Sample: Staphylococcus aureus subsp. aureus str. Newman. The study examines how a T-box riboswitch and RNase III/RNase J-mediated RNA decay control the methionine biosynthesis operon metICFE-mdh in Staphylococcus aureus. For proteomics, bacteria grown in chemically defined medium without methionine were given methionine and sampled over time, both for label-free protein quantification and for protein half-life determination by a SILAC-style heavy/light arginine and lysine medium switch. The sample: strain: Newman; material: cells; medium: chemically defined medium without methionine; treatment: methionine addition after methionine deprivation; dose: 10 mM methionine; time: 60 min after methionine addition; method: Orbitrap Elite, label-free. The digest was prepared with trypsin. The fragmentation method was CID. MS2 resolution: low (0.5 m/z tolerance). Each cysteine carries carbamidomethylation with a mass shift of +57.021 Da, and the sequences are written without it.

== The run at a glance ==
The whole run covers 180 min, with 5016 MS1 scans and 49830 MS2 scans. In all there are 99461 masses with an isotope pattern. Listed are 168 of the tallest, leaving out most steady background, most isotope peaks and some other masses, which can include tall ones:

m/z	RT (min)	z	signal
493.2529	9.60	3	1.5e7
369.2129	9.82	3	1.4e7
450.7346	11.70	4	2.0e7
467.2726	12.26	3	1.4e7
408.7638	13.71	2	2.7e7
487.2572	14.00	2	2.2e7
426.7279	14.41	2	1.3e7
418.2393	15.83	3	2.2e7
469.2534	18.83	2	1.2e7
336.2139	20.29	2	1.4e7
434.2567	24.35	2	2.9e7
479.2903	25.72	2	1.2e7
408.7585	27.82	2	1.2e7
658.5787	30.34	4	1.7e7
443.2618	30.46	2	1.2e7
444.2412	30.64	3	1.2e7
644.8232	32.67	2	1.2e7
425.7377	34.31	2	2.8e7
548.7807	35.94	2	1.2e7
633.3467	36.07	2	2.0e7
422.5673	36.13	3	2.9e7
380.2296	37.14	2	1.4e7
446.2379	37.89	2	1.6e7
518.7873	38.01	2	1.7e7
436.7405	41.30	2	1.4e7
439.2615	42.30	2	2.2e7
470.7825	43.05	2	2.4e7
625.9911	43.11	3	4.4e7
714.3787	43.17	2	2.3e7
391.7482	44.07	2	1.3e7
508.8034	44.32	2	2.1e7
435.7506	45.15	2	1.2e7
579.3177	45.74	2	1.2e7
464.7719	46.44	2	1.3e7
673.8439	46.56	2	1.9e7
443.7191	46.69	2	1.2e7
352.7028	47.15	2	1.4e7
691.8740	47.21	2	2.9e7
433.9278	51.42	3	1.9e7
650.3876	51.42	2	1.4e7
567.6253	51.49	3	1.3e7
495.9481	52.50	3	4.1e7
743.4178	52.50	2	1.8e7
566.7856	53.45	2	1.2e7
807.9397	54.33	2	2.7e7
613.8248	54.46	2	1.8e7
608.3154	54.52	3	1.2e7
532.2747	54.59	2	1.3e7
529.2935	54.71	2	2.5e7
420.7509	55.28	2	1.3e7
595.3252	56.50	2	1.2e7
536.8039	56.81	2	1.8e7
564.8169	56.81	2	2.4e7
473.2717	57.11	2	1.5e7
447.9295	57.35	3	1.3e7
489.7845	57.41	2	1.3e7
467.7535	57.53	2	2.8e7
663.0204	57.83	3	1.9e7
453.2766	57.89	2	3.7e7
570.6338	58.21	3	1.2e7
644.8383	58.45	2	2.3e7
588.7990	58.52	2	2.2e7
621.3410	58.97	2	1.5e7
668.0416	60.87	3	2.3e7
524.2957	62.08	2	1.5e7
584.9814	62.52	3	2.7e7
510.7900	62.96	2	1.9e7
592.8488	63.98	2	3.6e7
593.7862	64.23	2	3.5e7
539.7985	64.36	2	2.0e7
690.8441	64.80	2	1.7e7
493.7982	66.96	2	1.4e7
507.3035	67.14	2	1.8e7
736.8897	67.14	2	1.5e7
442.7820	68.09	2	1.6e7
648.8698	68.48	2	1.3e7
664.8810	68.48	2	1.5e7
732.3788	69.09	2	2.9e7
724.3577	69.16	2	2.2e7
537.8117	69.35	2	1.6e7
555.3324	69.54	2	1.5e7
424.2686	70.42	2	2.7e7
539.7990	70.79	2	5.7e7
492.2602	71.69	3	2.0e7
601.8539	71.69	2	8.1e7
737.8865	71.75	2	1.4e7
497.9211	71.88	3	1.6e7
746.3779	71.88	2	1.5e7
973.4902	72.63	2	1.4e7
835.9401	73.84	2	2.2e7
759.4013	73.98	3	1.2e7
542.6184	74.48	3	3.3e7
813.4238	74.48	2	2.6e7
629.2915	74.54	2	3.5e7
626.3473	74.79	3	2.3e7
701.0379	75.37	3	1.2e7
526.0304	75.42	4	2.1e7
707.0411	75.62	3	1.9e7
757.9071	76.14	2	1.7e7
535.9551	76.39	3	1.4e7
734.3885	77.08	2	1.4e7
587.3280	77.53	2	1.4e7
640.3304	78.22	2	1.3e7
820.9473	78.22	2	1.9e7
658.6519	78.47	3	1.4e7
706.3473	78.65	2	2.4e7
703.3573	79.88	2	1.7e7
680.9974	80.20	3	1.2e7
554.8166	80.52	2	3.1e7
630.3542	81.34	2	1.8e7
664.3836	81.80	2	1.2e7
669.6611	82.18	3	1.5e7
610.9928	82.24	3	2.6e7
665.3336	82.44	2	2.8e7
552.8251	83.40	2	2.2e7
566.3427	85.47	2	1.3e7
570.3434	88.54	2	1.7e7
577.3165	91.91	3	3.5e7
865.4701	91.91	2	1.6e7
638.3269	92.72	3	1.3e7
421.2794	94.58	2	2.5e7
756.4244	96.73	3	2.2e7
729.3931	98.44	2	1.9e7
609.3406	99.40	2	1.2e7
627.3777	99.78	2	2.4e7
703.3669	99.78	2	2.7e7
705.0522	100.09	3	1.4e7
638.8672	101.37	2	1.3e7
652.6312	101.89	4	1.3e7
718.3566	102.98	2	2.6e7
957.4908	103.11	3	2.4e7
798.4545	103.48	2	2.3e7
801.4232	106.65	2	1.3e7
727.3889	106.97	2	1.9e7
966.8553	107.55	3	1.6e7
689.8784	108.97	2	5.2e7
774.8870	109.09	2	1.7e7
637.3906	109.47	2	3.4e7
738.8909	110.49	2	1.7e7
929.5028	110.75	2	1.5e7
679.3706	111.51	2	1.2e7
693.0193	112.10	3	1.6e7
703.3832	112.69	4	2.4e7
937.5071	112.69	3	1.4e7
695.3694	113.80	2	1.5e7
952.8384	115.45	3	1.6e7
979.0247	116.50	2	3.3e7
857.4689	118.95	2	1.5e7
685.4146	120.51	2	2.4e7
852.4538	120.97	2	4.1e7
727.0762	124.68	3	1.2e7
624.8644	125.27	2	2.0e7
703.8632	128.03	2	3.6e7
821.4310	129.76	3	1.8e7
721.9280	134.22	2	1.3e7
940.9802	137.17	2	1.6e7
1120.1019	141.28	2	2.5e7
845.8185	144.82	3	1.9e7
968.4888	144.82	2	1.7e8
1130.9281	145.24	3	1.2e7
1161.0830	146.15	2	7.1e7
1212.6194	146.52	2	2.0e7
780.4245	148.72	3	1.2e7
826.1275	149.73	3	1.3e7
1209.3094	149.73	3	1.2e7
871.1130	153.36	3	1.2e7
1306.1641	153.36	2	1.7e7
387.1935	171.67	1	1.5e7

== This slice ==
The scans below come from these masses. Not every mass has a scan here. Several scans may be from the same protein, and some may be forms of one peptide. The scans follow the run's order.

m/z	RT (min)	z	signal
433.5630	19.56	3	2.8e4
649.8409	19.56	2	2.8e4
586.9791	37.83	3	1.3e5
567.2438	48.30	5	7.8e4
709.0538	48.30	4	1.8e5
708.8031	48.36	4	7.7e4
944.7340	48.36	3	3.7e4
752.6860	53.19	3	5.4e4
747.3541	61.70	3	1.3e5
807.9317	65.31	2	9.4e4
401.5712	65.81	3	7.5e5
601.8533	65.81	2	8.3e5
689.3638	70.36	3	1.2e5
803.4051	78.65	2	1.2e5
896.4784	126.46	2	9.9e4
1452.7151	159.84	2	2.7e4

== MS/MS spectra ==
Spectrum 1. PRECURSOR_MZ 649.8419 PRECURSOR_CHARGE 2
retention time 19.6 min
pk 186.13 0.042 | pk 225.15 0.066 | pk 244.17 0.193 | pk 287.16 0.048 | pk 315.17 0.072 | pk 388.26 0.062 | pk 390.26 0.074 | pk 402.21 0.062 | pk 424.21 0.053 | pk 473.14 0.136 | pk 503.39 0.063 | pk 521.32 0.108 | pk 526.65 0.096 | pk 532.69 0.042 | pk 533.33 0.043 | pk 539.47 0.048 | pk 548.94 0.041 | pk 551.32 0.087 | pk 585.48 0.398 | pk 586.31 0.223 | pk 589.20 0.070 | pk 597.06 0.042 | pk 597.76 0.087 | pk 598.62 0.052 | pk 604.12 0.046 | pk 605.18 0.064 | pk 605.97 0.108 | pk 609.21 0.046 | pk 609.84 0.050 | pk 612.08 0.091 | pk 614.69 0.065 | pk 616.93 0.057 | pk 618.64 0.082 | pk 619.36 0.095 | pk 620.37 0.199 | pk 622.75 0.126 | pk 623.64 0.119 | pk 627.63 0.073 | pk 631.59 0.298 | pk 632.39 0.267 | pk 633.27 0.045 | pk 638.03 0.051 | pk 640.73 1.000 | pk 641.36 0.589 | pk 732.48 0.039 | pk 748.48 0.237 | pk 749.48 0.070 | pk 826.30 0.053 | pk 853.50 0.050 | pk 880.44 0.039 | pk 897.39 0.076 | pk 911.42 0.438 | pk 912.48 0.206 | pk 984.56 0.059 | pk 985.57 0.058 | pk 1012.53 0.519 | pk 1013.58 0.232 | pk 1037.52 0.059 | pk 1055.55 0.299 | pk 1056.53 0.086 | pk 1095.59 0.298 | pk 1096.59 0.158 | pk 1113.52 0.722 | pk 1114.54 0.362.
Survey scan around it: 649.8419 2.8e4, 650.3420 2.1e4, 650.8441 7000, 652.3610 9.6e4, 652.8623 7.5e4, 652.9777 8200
Marked peaks:
p-H2O++: 640.73
y10: 1113.52
y9: 1012.53
y8: 911.42
y10 isotope: 1114.54
b10: 1055.55
y10-H2O: 1095.59
y7: 748.48
y9 isotope: 1013.58
y8 isotope: 912.48
y6: 620.37
y2: 244.17
y10-H2O isotope: 1096.59
y5: 473.14
b5: 551.32
b10 isotope: 1056.53
b8: 897.39
y3: 315.17
y7 isotope: 749.48
b4: 388.26
y4: 402.21
b9: 984.56
b10-H2O: 1037.52
b7: 826.30
b3: 287.16
b5-H2O: 533.33
b2: 186.13
b8-NH3: 880.44
Interpretation: GKTTYQFASAPK (99%)
Source protein: Uncharacterized protein (NWMN_0585, A0A0H3KET4)

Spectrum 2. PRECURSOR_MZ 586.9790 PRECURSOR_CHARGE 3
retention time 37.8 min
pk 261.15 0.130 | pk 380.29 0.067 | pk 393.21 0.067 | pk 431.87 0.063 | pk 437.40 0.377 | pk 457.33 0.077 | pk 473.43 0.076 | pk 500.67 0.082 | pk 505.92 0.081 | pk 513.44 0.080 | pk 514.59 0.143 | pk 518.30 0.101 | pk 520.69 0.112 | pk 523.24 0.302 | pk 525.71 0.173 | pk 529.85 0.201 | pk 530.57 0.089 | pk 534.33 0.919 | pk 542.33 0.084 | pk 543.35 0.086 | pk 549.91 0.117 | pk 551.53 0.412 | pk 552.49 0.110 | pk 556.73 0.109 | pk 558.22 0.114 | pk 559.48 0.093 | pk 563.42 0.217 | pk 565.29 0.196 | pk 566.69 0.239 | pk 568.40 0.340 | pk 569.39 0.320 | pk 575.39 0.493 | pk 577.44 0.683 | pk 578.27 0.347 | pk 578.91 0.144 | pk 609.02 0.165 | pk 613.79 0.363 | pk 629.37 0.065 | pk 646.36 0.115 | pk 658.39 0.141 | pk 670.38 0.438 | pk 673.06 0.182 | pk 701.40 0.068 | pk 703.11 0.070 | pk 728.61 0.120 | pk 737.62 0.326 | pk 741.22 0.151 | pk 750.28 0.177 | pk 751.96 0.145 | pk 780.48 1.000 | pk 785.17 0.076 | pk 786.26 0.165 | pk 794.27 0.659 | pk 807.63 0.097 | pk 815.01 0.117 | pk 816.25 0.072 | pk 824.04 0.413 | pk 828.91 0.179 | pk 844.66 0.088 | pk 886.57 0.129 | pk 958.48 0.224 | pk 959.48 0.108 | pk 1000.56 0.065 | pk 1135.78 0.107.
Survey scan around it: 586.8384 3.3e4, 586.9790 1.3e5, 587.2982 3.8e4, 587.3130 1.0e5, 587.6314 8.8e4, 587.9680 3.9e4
Marked peaks:
y13++: 794.27
y9++: 551.53
y7++: 437.40
y12++: 737.62
y14+++: 563.42
y13+++: 529.85
y11++: 673.06
b13++: 750.28
y10++: 609.02
b6: 658.39
y2: 261.15
b8: 886.57
y5: 646.36
y4: 518.30
y14++: 844.66
b5: 543.35
b9++ or b13+++: 500.67
b12+++: 457.33
y6++: 380.29
b9: 1000.56
y5-NH3: 629.37
Interpretation: ATLEKDIDNLQKENK (99%)
Source protein: Uncharacterized protein (NWMN_0646, A0A0H3KEY0)

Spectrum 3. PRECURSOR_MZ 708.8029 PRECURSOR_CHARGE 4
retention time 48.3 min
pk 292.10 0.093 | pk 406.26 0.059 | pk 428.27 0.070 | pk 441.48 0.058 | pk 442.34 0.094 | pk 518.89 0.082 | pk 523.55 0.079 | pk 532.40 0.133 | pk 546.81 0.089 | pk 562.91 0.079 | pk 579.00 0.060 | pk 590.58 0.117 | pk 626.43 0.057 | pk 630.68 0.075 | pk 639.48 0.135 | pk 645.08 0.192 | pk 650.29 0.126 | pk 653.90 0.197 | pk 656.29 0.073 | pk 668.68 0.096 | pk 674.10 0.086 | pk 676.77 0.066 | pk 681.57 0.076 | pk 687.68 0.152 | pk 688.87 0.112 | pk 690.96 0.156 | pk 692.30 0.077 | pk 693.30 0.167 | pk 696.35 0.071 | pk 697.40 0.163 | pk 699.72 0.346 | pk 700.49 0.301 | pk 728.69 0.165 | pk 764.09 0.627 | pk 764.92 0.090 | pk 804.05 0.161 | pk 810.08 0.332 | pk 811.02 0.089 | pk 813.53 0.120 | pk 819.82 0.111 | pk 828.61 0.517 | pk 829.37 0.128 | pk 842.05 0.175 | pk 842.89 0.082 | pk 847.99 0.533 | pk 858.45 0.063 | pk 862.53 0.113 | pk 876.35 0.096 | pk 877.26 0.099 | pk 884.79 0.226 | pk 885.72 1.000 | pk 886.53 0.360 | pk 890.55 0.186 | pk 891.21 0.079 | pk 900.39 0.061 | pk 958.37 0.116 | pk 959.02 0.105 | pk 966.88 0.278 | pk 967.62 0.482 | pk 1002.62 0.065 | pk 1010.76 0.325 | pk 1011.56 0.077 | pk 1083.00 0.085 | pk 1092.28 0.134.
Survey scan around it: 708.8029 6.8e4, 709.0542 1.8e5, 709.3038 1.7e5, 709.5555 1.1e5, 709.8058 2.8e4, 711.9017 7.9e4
Marked peaks:
y14++: 885.72
y12++: 764.09
y20+++: 847.99
y13++: 828.61
y19+++: 810.08
y16++: 1010.76
y15++: 966.88
b10++: 653.90
y17++: 1092.28
y4 or b8++: 532.40
b5: 650.29
b6: 813.53
b20+++: 862.53
b2: 292.10
y16+++: 674.10
y8++: 562.91
b7: 900.39
b3: 406.26
Interpretation: YKNPM[Oxidation]YSYNEDGTEHYYEFHTK (99%)
Source protein: Uncharacterized protein (NWMN_0585, A0A0H3KET4)

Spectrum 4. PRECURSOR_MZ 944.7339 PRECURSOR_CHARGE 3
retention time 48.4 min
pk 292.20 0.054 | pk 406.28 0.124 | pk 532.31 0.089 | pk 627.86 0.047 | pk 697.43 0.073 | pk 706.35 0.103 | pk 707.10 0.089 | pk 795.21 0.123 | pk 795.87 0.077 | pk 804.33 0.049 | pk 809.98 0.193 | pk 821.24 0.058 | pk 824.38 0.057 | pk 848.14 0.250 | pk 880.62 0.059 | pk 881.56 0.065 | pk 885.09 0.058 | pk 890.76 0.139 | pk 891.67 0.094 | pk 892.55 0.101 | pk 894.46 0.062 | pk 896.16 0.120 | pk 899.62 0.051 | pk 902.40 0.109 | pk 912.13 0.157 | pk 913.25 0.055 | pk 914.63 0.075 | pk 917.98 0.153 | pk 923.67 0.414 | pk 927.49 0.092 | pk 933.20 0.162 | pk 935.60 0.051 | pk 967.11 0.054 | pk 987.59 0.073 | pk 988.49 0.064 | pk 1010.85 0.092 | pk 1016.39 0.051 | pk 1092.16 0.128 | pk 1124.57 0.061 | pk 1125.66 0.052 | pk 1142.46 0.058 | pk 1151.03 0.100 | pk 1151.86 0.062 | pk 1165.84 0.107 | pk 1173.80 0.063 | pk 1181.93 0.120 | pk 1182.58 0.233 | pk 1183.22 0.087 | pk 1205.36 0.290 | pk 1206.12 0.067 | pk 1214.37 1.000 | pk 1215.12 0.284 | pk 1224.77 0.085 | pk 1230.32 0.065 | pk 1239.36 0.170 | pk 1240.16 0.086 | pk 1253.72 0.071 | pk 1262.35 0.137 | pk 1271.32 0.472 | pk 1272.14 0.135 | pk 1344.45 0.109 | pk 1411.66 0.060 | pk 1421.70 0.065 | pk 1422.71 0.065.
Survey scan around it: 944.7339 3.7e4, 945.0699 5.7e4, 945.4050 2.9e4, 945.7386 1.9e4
Same neutral mass as scan 3, at another charge and at about the same time. Shared peaks include scan 3's b2, b3, y15++, y16++, y17++ and y19+++.
Marked peaks:
y19++: 1214.37
y20++: 1271.32
b15++: 923.67
y19+++: 809.98
y17++: 1092.16
b3: 406.28
b6-H2O: 795.21
b21+++: 896.16
y18++: 1165.84
y11++: 706.35
b18++: 1151.03
y16++: 1010.85
y4: 532.31
b19++: 1224.77
y11-H2O++: 697.43
y7: 987.59
y9: 1253.72
b11 isotope: 1422.71
b11: 1421.70
y8: 1124.57
y11: 1411.66
y6: 824.38
y15++: 967.11
b2: 292.20
y8 isotope: 1125.66
Interpretation: YKNPM[Oxidation]YSYNEDGTEHYYEFHTK (99%)
Source protein: Uncharacterized protein (NWMN_0585, A0A0H3KET4)

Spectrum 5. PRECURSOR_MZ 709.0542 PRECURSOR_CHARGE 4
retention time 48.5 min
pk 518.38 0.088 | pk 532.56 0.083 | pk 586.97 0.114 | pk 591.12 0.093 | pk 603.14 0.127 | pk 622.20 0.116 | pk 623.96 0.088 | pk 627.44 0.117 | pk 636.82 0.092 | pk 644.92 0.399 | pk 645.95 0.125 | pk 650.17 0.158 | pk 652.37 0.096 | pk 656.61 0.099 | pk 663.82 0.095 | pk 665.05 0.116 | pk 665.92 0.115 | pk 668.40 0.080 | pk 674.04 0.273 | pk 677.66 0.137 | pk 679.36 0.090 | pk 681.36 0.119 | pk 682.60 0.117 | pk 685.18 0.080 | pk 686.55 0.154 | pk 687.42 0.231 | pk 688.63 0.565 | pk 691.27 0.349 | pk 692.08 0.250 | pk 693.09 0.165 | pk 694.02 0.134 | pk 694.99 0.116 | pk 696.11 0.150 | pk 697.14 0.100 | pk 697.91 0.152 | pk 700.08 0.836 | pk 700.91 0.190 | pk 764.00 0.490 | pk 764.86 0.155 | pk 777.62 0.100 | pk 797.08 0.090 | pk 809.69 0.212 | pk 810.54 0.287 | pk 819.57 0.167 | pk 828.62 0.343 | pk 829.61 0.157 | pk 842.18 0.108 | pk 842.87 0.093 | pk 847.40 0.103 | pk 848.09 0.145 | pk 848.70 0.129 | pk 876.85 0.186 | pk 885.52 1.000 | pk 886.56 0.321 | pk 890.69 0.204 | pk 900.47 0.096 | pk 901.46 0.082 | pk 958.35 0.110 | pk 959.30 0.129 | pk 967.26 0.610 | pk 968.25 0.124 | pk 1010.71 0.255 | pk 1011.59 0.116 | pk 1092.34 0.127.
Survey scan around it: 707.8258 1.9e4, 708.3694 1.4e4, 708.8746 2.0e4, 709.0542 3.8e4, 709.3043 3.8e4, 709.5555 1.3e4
Marked peaks:
y14++: 885.52
y15++: 967.26
y12++: 764.00
y15+++ or b10-H2O++: 644.92
y13++: 828.62
y16++: 1010.71
b5: 650.17
b7: 900.47
Interpretation: YKNPM[Oxidation]YSYNEDGTEHYYEFHTK picked at isotope +1 (90%); else YKNP[Oxidation]MYSYNEDGTEHYYEFHTK picked at isotope +1 (5%)
Localization is not certain.
Source protein: Uncharacterized protein (NWMN_0585, A0A0H3KET4)

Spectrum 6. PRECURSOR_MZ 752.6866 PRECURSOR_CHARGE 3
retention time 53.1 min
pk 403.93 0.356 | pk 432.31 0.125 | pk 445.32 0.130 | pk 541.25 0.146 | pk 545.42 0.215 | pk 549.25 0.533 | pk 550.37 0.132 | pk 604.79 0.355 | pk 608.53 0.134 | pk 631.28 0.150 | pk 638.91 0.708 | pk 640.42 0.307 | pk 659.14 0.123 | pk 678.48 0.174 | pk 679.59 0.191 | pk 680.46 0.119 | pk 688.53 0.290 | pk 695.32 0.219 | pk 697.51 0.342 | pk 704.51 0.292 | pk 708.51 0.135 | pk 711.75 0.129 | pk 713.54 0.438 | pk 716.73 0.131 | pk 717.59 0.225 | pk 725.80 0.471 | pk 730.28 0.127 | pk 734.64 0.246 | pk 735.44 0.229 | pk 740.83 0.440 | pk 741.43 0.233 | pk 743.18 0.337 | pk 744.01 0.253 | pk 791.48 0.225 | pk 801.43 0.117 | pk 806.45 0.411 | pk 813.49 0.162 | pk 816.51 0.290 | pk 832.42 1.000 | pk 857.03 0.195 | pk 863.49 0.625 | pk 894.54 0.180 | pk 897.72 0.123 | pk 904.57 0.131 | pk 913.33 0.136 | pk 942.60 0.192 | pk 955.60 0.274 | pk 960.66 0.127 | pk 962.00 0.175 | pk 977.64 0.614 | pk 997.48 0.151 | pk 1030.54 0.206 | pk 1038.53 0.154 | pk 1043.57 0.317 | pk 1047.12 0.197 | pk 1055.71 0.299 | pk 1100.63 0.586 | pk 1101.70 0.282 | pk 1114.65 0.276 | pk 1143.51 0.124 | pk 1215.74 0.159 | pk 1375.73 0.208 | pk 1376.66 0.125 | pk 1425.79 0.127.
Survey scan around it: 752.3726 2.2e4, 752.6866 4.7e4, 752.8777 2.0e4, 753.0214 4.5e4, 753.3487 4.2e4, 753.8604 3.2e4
Marked peaks:
y8: 863.49
y9: 977.64
b13++: 725.80
y7: 806.45
y7++: 403.93
b10++: 604.79
b12++: 697.51
b11++: 640.42
b19++: 1055.71
b7: 816.51
b12-H2O++: 688.53
y5: 608.53
y4: 445.32
y8++: 432.31
Interpretation: VTHISMM[Oxidation]YNDANGPTYQAVK (45%); else VTHISM[Oxidation]MYNDANGPTYQAVK (45%)
Localization is not certain.
Source protein: Uncharacterized protein (NWMN_0585, A0A0H3KET4)

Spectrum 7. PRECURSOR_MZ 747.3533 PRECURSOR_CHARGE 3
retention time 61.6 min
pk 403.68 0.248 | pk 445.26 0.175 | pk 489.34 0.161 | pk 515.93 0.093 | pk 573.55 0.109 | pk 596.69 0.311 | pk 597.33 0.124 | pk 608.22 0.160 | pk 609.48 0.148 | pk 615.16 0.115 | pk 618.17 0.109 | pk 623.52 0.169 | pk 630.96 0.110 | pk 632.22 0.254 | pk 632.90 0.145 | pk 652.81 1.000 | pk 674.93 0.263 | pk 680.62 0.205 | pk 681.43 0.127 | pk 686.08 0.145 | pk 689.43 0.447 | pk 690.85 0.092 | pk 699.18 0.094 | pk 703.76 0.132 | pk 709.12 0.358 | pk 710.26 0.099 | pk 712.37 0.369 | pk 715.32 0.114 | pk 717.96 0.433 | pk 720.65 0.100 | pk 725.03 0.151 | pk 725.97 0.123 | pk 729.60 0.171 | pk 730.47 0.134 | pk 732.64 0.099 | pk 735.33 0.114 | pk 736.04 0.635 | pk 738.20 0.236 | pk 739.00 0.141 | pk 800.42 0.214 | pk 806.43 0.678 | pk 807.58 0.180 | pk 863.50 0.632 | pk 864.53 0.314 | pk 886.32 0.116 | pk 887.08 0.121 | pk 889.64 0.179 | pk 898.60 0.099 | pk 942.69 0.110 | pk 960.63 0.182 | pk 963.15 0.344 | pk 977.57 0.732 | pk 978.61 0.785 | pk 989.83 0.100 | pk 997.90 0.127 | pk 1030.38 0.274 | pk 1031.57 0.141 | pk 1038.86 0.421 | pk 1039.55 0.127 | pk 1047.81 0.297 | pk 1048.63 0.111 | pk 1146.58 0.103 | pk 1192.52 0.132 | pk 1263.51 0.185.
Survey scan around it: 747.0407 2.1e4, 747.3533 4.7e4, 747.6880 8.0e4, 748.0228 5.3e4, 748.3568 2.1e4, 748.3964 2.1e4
Marked peaks:
y9: 977.57
y7: 806.43
y8: 863.50
b12++: 689.43
b13++: 717.96
y6 or b13-H2O++: 709.12
y8 isotope: 864.53
b10++: 596.69
b19++: 1047.81
b11++: 632.22
b7: 800.42
b11: 1263.51
y7 isotope: 807.58
y4: 445.26
y9++: 489.34
y5: 608.22
b10: 1192.52
b18++: 997.90
b16++: 898.60
Interpretation: VTHISMMYNDANGPTYQAVK (99%)
Source protein: Uncharacterized protein (NWMN_0585, A0A0H3KET4)

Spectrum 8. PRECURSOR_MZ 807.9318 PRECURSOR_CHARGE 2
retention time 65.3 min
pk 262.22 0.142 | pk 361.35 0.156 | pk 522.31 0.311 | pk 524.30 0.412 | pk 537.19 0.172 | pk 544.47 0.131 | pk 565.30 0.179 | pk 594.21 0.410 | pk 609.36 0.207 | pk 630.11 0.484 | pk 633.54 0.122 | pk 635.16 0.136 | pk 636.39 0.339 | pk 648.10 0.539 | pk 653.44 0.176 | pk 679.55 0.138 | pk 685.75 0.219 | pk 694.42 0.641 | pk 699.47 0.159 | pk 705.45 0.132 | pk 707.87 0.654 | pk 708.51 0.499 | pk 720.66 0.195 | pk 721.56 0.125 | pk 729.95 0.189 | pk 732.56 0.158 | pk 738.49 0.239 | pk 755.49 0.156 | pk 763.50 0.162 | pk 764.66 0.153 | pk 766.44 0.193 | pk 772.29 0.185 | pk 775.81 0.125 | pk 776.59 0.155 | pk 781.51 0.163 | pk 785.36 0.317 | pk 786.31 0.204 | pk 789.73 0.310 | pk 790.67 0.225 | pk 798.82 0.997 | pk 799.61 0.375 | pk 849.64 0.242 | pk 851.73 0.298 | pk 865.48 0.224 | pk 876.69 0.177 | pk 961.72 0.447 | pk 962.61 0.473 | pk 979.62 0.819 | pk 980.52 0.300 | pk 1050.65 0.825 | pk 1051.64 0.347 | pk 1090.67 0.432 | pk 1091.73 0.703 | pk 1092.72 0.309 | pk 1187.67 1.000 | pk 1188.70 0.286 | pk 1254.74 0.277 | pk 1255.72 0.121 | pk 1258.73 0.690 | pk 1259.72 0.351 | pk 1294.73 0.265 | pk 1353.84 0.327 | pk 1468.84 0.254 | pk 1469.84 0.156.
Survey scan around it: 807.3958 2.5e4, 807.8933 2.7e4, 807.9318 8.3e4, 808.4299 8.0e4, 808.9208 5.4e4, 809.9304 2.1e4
Marked peaks:
y10: 1187.67
p-H2O++: 798.82
y9: 1050.65
y8: 979.62
b11: 1091.73
y11: 1258.73
y13++: 707.87
y11++: 630.11
b10: 962.61
y4: 524.30
y11 isotope: 1259.72
y9 isotope: 1051.64
b7: 636.39
b13: 1353.84
b11 isotope: 1092.72
y8 isotope: 980.52
y10 isotope: 1188.70
b12: 1254.74
b14: 1468.84
b9: 849.64
y7: 865.48
y6: 766.44
b6: 565.30
y5: 653.44
b14 isotope: 1469.84
y3: 361.35
y14-H2O++: 755.49
y2: 262.22
y12++: 679.55
b12 isotope: 1255.72
Interpretation: SIGVAHANVIEYVDK (99%)
Source protein: DegV domain-containing protein SAV1425 (SAV1425, P67370)

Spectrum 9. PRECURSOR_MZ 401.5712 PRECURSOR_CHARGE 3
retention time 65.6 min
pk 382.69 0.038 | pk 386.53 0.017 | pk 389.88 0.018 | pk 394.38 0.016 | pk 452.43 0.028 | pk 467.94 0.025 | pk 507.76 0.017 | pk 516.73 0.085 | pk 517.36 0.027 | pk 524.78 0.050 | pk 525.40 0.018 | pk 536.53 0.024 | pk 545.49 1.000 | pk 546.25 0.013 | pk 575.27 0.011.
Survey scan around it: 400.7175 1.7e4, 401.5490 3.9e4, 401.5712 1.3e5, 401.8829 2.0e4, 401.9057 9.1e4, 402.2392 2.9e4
Marked peaks:
y10++: 545.49
y9++: 516.73
y8++: 452.43
Interpretation: IGESIKDVLTK (90%)
Source protein: Uncharacterized protein (NWMN_0585, A0A0H3KET4)

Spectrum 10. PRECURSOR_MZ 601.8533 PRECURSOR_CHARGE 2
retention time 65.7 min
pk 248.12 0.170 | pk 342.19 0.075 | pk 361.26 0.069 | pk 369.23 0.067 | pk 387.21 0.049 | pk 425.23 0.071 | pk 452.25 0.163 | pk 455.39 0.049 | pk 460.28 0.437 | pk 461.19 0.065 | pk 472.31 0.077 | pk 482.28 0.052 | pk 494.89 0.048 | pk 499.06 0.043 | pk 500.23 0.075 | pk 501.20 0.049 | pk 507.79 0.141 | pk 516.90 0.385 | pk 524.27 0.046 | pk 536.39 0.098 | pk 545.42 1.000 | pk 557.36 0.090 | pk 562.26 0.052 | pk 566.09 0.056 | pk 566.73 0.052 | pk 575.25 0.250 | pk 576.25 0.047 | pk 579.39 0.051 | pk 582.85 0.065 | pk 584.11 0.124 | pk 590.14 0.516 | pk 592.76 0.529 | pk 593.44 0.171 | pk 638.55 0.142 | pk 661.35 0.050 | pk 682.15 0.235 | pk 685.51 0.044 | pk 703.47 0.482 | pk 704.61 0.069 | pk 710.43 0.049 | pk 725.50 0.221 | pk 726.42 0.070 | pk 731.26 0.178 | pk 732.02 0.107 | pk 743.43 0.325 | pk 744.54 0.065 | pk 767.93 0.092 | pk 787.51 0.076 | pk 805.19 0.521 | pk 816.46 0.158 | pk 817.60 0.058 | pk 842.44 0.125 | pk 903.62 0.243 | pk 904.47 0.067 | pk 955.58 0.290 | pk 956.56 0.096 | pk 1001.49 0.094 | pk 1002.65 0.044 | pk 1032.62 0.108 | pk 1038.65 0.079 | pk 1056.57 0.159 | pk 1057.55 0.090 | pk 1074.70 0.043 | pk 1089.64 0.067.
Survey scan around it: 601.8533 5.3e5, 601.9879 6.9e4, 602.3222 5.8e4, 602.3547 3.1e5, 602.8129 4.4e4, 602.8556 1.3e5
Same neutral mass as scan 9, in a different charge state and at about the same time. The peaks in common include scan 9's y8++, y9++ and y10++.
Marked peaks:
y10++: 545.42
p-H2O++: 592.76
y6: 703.47
y4: 460.28
y9++: 516.90
b7: 743.43
b9: 955.58
y5: 575.25
y8: 903.62
y2: 248.12
y8++: 452.25
b10: 1056.57
y7: 816.46
y9-H2O++: 507.79
b8: 842.44
y9: 1032.62
y10-H2O++: 536.39
b9 isotope: 956.56
b10 isotope: 1057.55
y5-H2O: 557.36
b10-H2O: 1038.65
a5: 472.31
b5: 500.23
y6 isotope: 704.61
y3: 361.26
y8 isotope: 904.47
b4-H2O: 369.23
y10: 1089.64
y4 isotope: 461.19
b7 isotope: 744.54
y7 isotope: 817.60
b5-H2O: 482.28
b4: 387.21
y5 isotope: 576.25
Interpretation: IGESIKDVLTK (99%)
Source protein: Uncharacterized protein (NWMN_0585, A0A0H3KET4)

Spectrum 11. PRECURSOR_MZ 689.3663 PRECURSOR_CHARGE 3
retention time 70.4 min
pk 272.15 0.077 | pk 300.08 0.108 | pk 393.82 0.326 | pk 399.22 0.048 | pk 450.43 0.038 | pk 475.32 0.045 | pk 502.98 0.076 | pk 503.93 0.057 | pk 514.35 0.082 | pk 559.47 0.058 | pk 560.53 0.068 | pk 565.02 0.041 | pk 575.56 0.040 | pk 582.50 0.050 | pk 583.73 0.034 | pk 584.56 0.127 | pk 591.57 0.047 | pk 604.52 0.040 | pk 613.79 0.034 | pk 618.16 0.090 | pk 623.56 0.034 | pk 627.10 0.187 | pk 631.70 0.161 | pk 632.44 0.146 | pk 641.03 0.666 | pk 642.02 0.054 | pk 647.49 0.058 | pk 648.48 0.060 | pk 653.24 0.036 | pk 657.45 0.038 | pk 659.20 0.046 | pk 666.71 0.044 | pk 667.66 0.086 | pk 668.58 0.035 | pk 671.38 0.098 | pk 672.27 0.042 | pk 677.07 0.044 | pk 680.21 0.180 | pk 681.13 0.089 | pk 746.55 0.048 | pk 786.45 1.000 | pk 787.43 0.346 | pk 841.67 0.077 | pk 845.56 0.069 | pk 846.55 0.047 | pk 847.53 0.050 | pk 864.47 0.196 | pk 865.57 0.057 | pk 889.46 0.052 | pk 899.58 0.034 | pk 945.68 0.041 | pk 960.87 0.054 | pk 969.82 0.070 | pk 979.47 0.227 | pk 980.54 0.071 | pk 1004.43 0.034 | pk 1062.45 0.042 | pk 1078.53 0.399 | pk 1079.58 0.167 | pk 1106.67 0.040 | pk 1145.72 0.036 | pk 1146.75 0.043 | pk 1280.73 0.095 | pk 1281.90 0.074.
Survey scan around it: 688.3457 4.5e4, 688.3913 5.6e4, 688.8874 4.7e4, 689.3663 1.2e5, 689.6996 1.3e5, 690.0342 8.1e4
Marked peaks:
y8: 786.45
b11++ or b18+++: 641.03
y8 isotope: 787.43
y8++: 393.82
y6: 632.44
b10++: 584.56
y3-NH3: 300.08
b6-H2O or y7-H2O: 671.38
b11: 1280.73
b9++: 502.98
b11 isotope: 1281.90
y18++: 969.82
b8: 889.46
y10: 1062.45
y9++: 450.43
b9: 1004.43
y9: 899.58
Interpretation: KGFKVETVDYLPGDEAGIK (90%)
Source protein: Peptide chain release factor 2 (prfB, Q99VM1)

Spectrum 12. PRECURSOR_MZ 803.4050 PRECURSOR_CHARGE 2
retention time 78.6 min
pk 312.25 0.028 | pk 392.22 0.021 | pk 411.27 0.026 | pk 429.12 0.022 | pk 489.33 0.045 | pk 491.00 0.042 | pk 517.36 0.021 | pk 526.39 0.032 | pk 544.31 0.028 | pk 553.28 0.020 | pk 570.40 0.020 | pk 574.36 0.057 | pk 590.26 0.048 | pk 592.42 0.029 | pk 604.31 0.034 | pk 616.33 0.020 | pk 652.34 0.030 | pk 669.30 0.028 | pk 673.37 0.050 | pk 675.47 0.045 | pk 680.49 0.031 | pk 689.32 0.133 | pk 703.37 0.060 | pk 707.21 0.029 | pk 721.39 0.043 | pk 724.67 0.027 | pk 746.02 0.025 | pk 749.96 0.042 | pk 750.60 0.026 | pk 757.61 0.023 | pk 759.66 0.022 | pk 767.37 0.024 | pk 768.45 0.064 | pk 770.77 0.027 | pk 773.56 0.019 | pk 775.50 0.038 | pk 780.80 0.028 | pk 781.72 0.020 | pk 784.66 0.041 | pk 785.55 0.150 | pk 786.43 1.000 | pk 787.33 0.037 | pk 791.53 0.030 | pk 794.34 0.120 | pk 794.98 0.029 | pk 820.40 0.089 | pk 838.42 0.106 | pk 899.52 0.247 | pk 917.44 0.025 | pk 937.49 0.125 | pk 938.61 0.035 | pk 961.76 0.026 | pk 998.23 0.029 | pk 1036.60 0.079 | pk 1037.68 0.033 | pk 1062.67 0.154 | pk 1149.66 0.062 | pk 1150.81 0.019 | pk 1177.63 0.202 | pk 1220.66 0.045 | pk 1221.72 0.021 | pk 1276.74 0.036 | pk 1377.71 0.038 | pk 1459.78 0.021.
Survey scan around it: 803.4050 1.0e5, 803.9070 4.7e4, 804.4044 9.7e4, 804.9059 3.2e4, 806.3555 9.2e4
Compared with scan 11, the neutral mass is about 460.28 Da lighter. Shared peaks include that scan's y8, y9 and y10. Shifted by that mass: that scan's b8 to 429.12 (b4 here), b9 to 544.31 (b5 here), b11 to 820.40 (b7 here).
Marked peaks:
y8: 786.43
y9: 899.52
y11: 1177.63
y10: 1062.67
b6-H2O or y7: 689.32
p-H2O++: 794.34
b7: 820.40
y8-H2O: 768.45
y13: 1377.71
y8 isotope: 787.33
y12: 1276.74
b5-H2O: 526.39
b6: 707.21
b3-H2O: 312.25
b5: 544.31
b4-H2O: 411.27
b8: 917.44
b4: 429.12
y5: 517.36
b14: 1459.78
Interpretation: VETVDYLPGDEAGIK (99%)
Source protein: Peptide chain release factor 2 (prfB, Q99VM1)

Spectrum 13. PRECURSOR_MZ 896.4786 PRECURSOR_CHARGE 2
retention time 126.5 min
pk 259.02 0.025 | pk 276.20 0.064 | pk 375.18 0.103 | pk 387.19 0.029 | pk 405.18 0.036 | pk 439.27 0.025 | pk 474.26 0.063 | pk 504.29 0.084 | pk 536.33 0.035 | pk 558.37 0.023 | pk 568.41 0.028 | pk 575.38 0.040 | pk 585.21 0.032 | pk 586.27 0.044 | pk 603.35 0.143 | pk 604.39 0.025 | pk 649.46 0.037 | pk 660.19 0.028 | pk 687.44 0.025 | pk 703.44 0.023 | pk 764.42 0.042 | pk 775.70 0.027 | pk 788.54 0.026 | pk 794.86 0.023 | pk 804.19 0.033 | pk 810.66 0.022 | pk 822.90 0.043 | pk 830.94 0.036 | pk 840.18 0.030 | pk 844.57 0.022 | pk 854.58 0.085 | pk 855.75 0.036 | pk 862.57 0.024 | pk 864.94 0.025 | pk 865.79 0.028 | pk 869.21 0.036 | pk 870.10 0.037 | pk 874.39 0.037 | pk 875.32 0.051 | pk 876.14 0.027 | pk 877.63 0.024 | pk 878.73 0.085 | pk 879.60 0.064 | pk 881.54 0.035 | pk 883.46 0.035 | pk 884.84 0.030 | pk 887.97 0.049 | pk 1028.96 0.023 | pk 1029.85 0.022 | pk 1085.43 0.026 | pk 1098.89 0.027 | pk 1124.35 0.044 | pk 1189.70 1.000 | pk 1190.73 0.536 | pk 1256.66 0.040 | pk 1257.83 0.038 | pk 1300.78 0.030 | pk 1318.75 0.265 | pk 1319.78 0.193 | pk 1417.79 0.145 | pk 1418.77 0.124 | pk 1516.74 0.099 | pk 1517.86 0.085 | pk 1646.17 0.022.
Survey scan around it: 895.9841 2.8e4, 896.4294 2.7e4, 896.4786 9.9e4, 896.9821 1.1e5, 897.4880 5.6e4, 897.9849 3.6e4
Marked peaks:
y10: 1189.70
y10 isotope: 1190.73
y11: 1318.75
y11 isotope: 1319.78
y12: 1417.79
b5: 603.35
y12 isotope: 1418.77
b3: 375.18
y13 or b13: 1516.74
b4: 474.26
b5-NH3: 586.27
y6: 764.42
b11: 1256.66
a5: 575.38
b11 isotope: 1257.83
y7-H2O: 874.39
y5: 649.46
y4: 536.33
b8-NH3: 883.46
y11-H2O: 1300.78
b5 isotope: 604.39
Interpretation: FQVVEPSLQDIFIEK (99%)
Source protein: ABC transporter ATP-binding protein (NWMN_2242, A0A0H3KA44)

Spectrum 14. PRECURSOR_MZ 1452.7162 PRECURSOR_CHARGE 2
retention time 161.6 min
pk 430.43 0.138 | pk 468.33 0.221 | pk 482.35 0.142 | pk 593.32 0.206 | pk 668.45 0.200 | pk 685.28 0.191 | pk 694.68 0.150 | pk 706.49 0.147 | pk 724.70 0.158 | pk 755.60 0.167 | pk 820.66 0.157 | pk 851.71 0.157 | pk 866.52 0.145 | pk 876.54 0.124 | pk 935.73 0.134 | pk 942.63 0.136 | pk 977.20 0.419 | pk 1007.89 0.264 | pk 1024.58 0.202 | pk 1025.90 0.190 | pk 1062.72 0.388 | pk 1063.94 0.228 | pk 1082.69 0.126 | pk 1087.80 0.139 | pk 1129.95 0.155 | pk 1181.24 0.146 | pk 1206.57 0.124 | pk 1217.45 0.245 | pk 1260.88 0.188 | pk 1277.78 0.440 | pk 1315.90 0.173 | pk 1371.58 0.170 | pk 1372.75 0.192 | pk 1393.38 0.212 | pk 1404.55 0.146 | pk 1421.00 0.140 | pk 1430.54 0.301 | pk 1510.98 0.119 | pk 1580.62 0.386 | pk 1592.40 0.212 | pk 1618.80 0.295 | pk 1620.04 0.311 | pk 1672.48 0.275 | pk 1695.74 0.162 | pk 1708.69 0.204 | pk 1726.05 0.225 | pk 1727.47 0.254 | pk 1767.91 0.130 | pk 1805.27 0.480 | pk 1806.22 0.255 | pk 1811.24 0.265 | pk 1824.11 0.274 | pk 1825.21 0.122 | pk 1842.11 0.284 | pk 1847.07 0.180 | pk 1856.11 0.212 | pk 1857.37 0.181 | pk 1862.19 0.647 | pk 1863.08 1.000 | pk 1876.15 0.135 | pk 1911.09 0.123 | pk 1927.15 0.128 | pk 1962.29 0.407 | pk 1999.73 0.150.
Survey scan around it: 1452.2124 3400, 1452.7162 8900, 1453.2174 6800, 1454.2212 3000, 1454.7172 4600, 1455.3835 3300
Marked peaks: no ion series assigned
Interpretation: none found

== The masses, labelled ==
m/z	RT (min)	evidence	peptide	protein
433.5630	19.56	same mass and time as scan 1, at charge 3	GKTTYQFASAPK	Uncharacterized protein (A0A0H3KET4)
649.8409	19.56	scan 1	GKTTYQFASAPK	Uncharacterized protein (A0A0H3KET4)
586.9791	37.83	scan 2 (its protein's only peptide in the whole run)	ATLEKDIDNLQKENK	Uncharacterized protein (A0A0H3KEY0) (rests on one peptide)
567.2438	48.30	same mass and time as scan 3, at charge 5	YKNPM[Oxidation]YSYNEDGTEHYYEFHTK	Uncharacterized protein (A0A0H3KET4)
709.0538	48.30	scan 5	YKNPM[Oxidation]YSYNEDGTEHYYEFHTK picked at isotope +1 (site uncertain)	Uncharacterized protein (A0A0H3KET4)
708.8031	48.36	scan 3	YKNPM[Oxidation]YSYNEDGTEHYYEFHTK	Uncharacterized protein (A0A0H3KET4)
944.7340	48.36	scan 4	YKNPM[Oxidation]YSYNEDGTEHYYEFHTK	Uncharacterized protein (A0A0H3KET4)
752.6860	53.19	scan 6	VTHISMM[Oxidation]YNDANGPTYQAVK (site uncertain)	Uncharacterized protein (A0A0H3KET4)
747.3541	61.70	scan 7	VTHISMMYNDANGPTYQAVK	Uncharacterized protein (A0A0H3KET4)
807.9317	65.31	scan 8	SIGVAHANVIEYVDK	SAV1425
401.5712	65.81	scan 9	IGESIKDVLTK	Uncharacterized protein (A0A0H3KET4)
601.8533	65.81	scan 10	IGESIKDVLTK	Uncharacterized protein (A0A0H3KET4)
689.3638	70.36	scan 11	KGFKVETVDYLPGDEAGIK	prfB
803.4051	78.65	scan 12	VETVDYLPGDEAGIK	prfB
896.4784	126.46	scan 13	FQVVEPSLQDIFIEK	ABC transporter ATP-binding protein (A0A0H3KA44)
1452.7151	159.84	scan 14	unknown	-

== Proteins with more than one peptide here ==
- Scans 1, 3, 4, 5, 6, 7, 9 and 10: 4 peptides of Uncharacterized protein (NWMN_0585, A0A0H3KET4). These scans cover residues 51-83, 100-119 and 144-155 of its 168 residues.
- Scans 11 and 12: 2 peptides of Peptide chain release factor 2 (prfB, Q99VM1). These scans cover residues 158-176 of its 369 residues.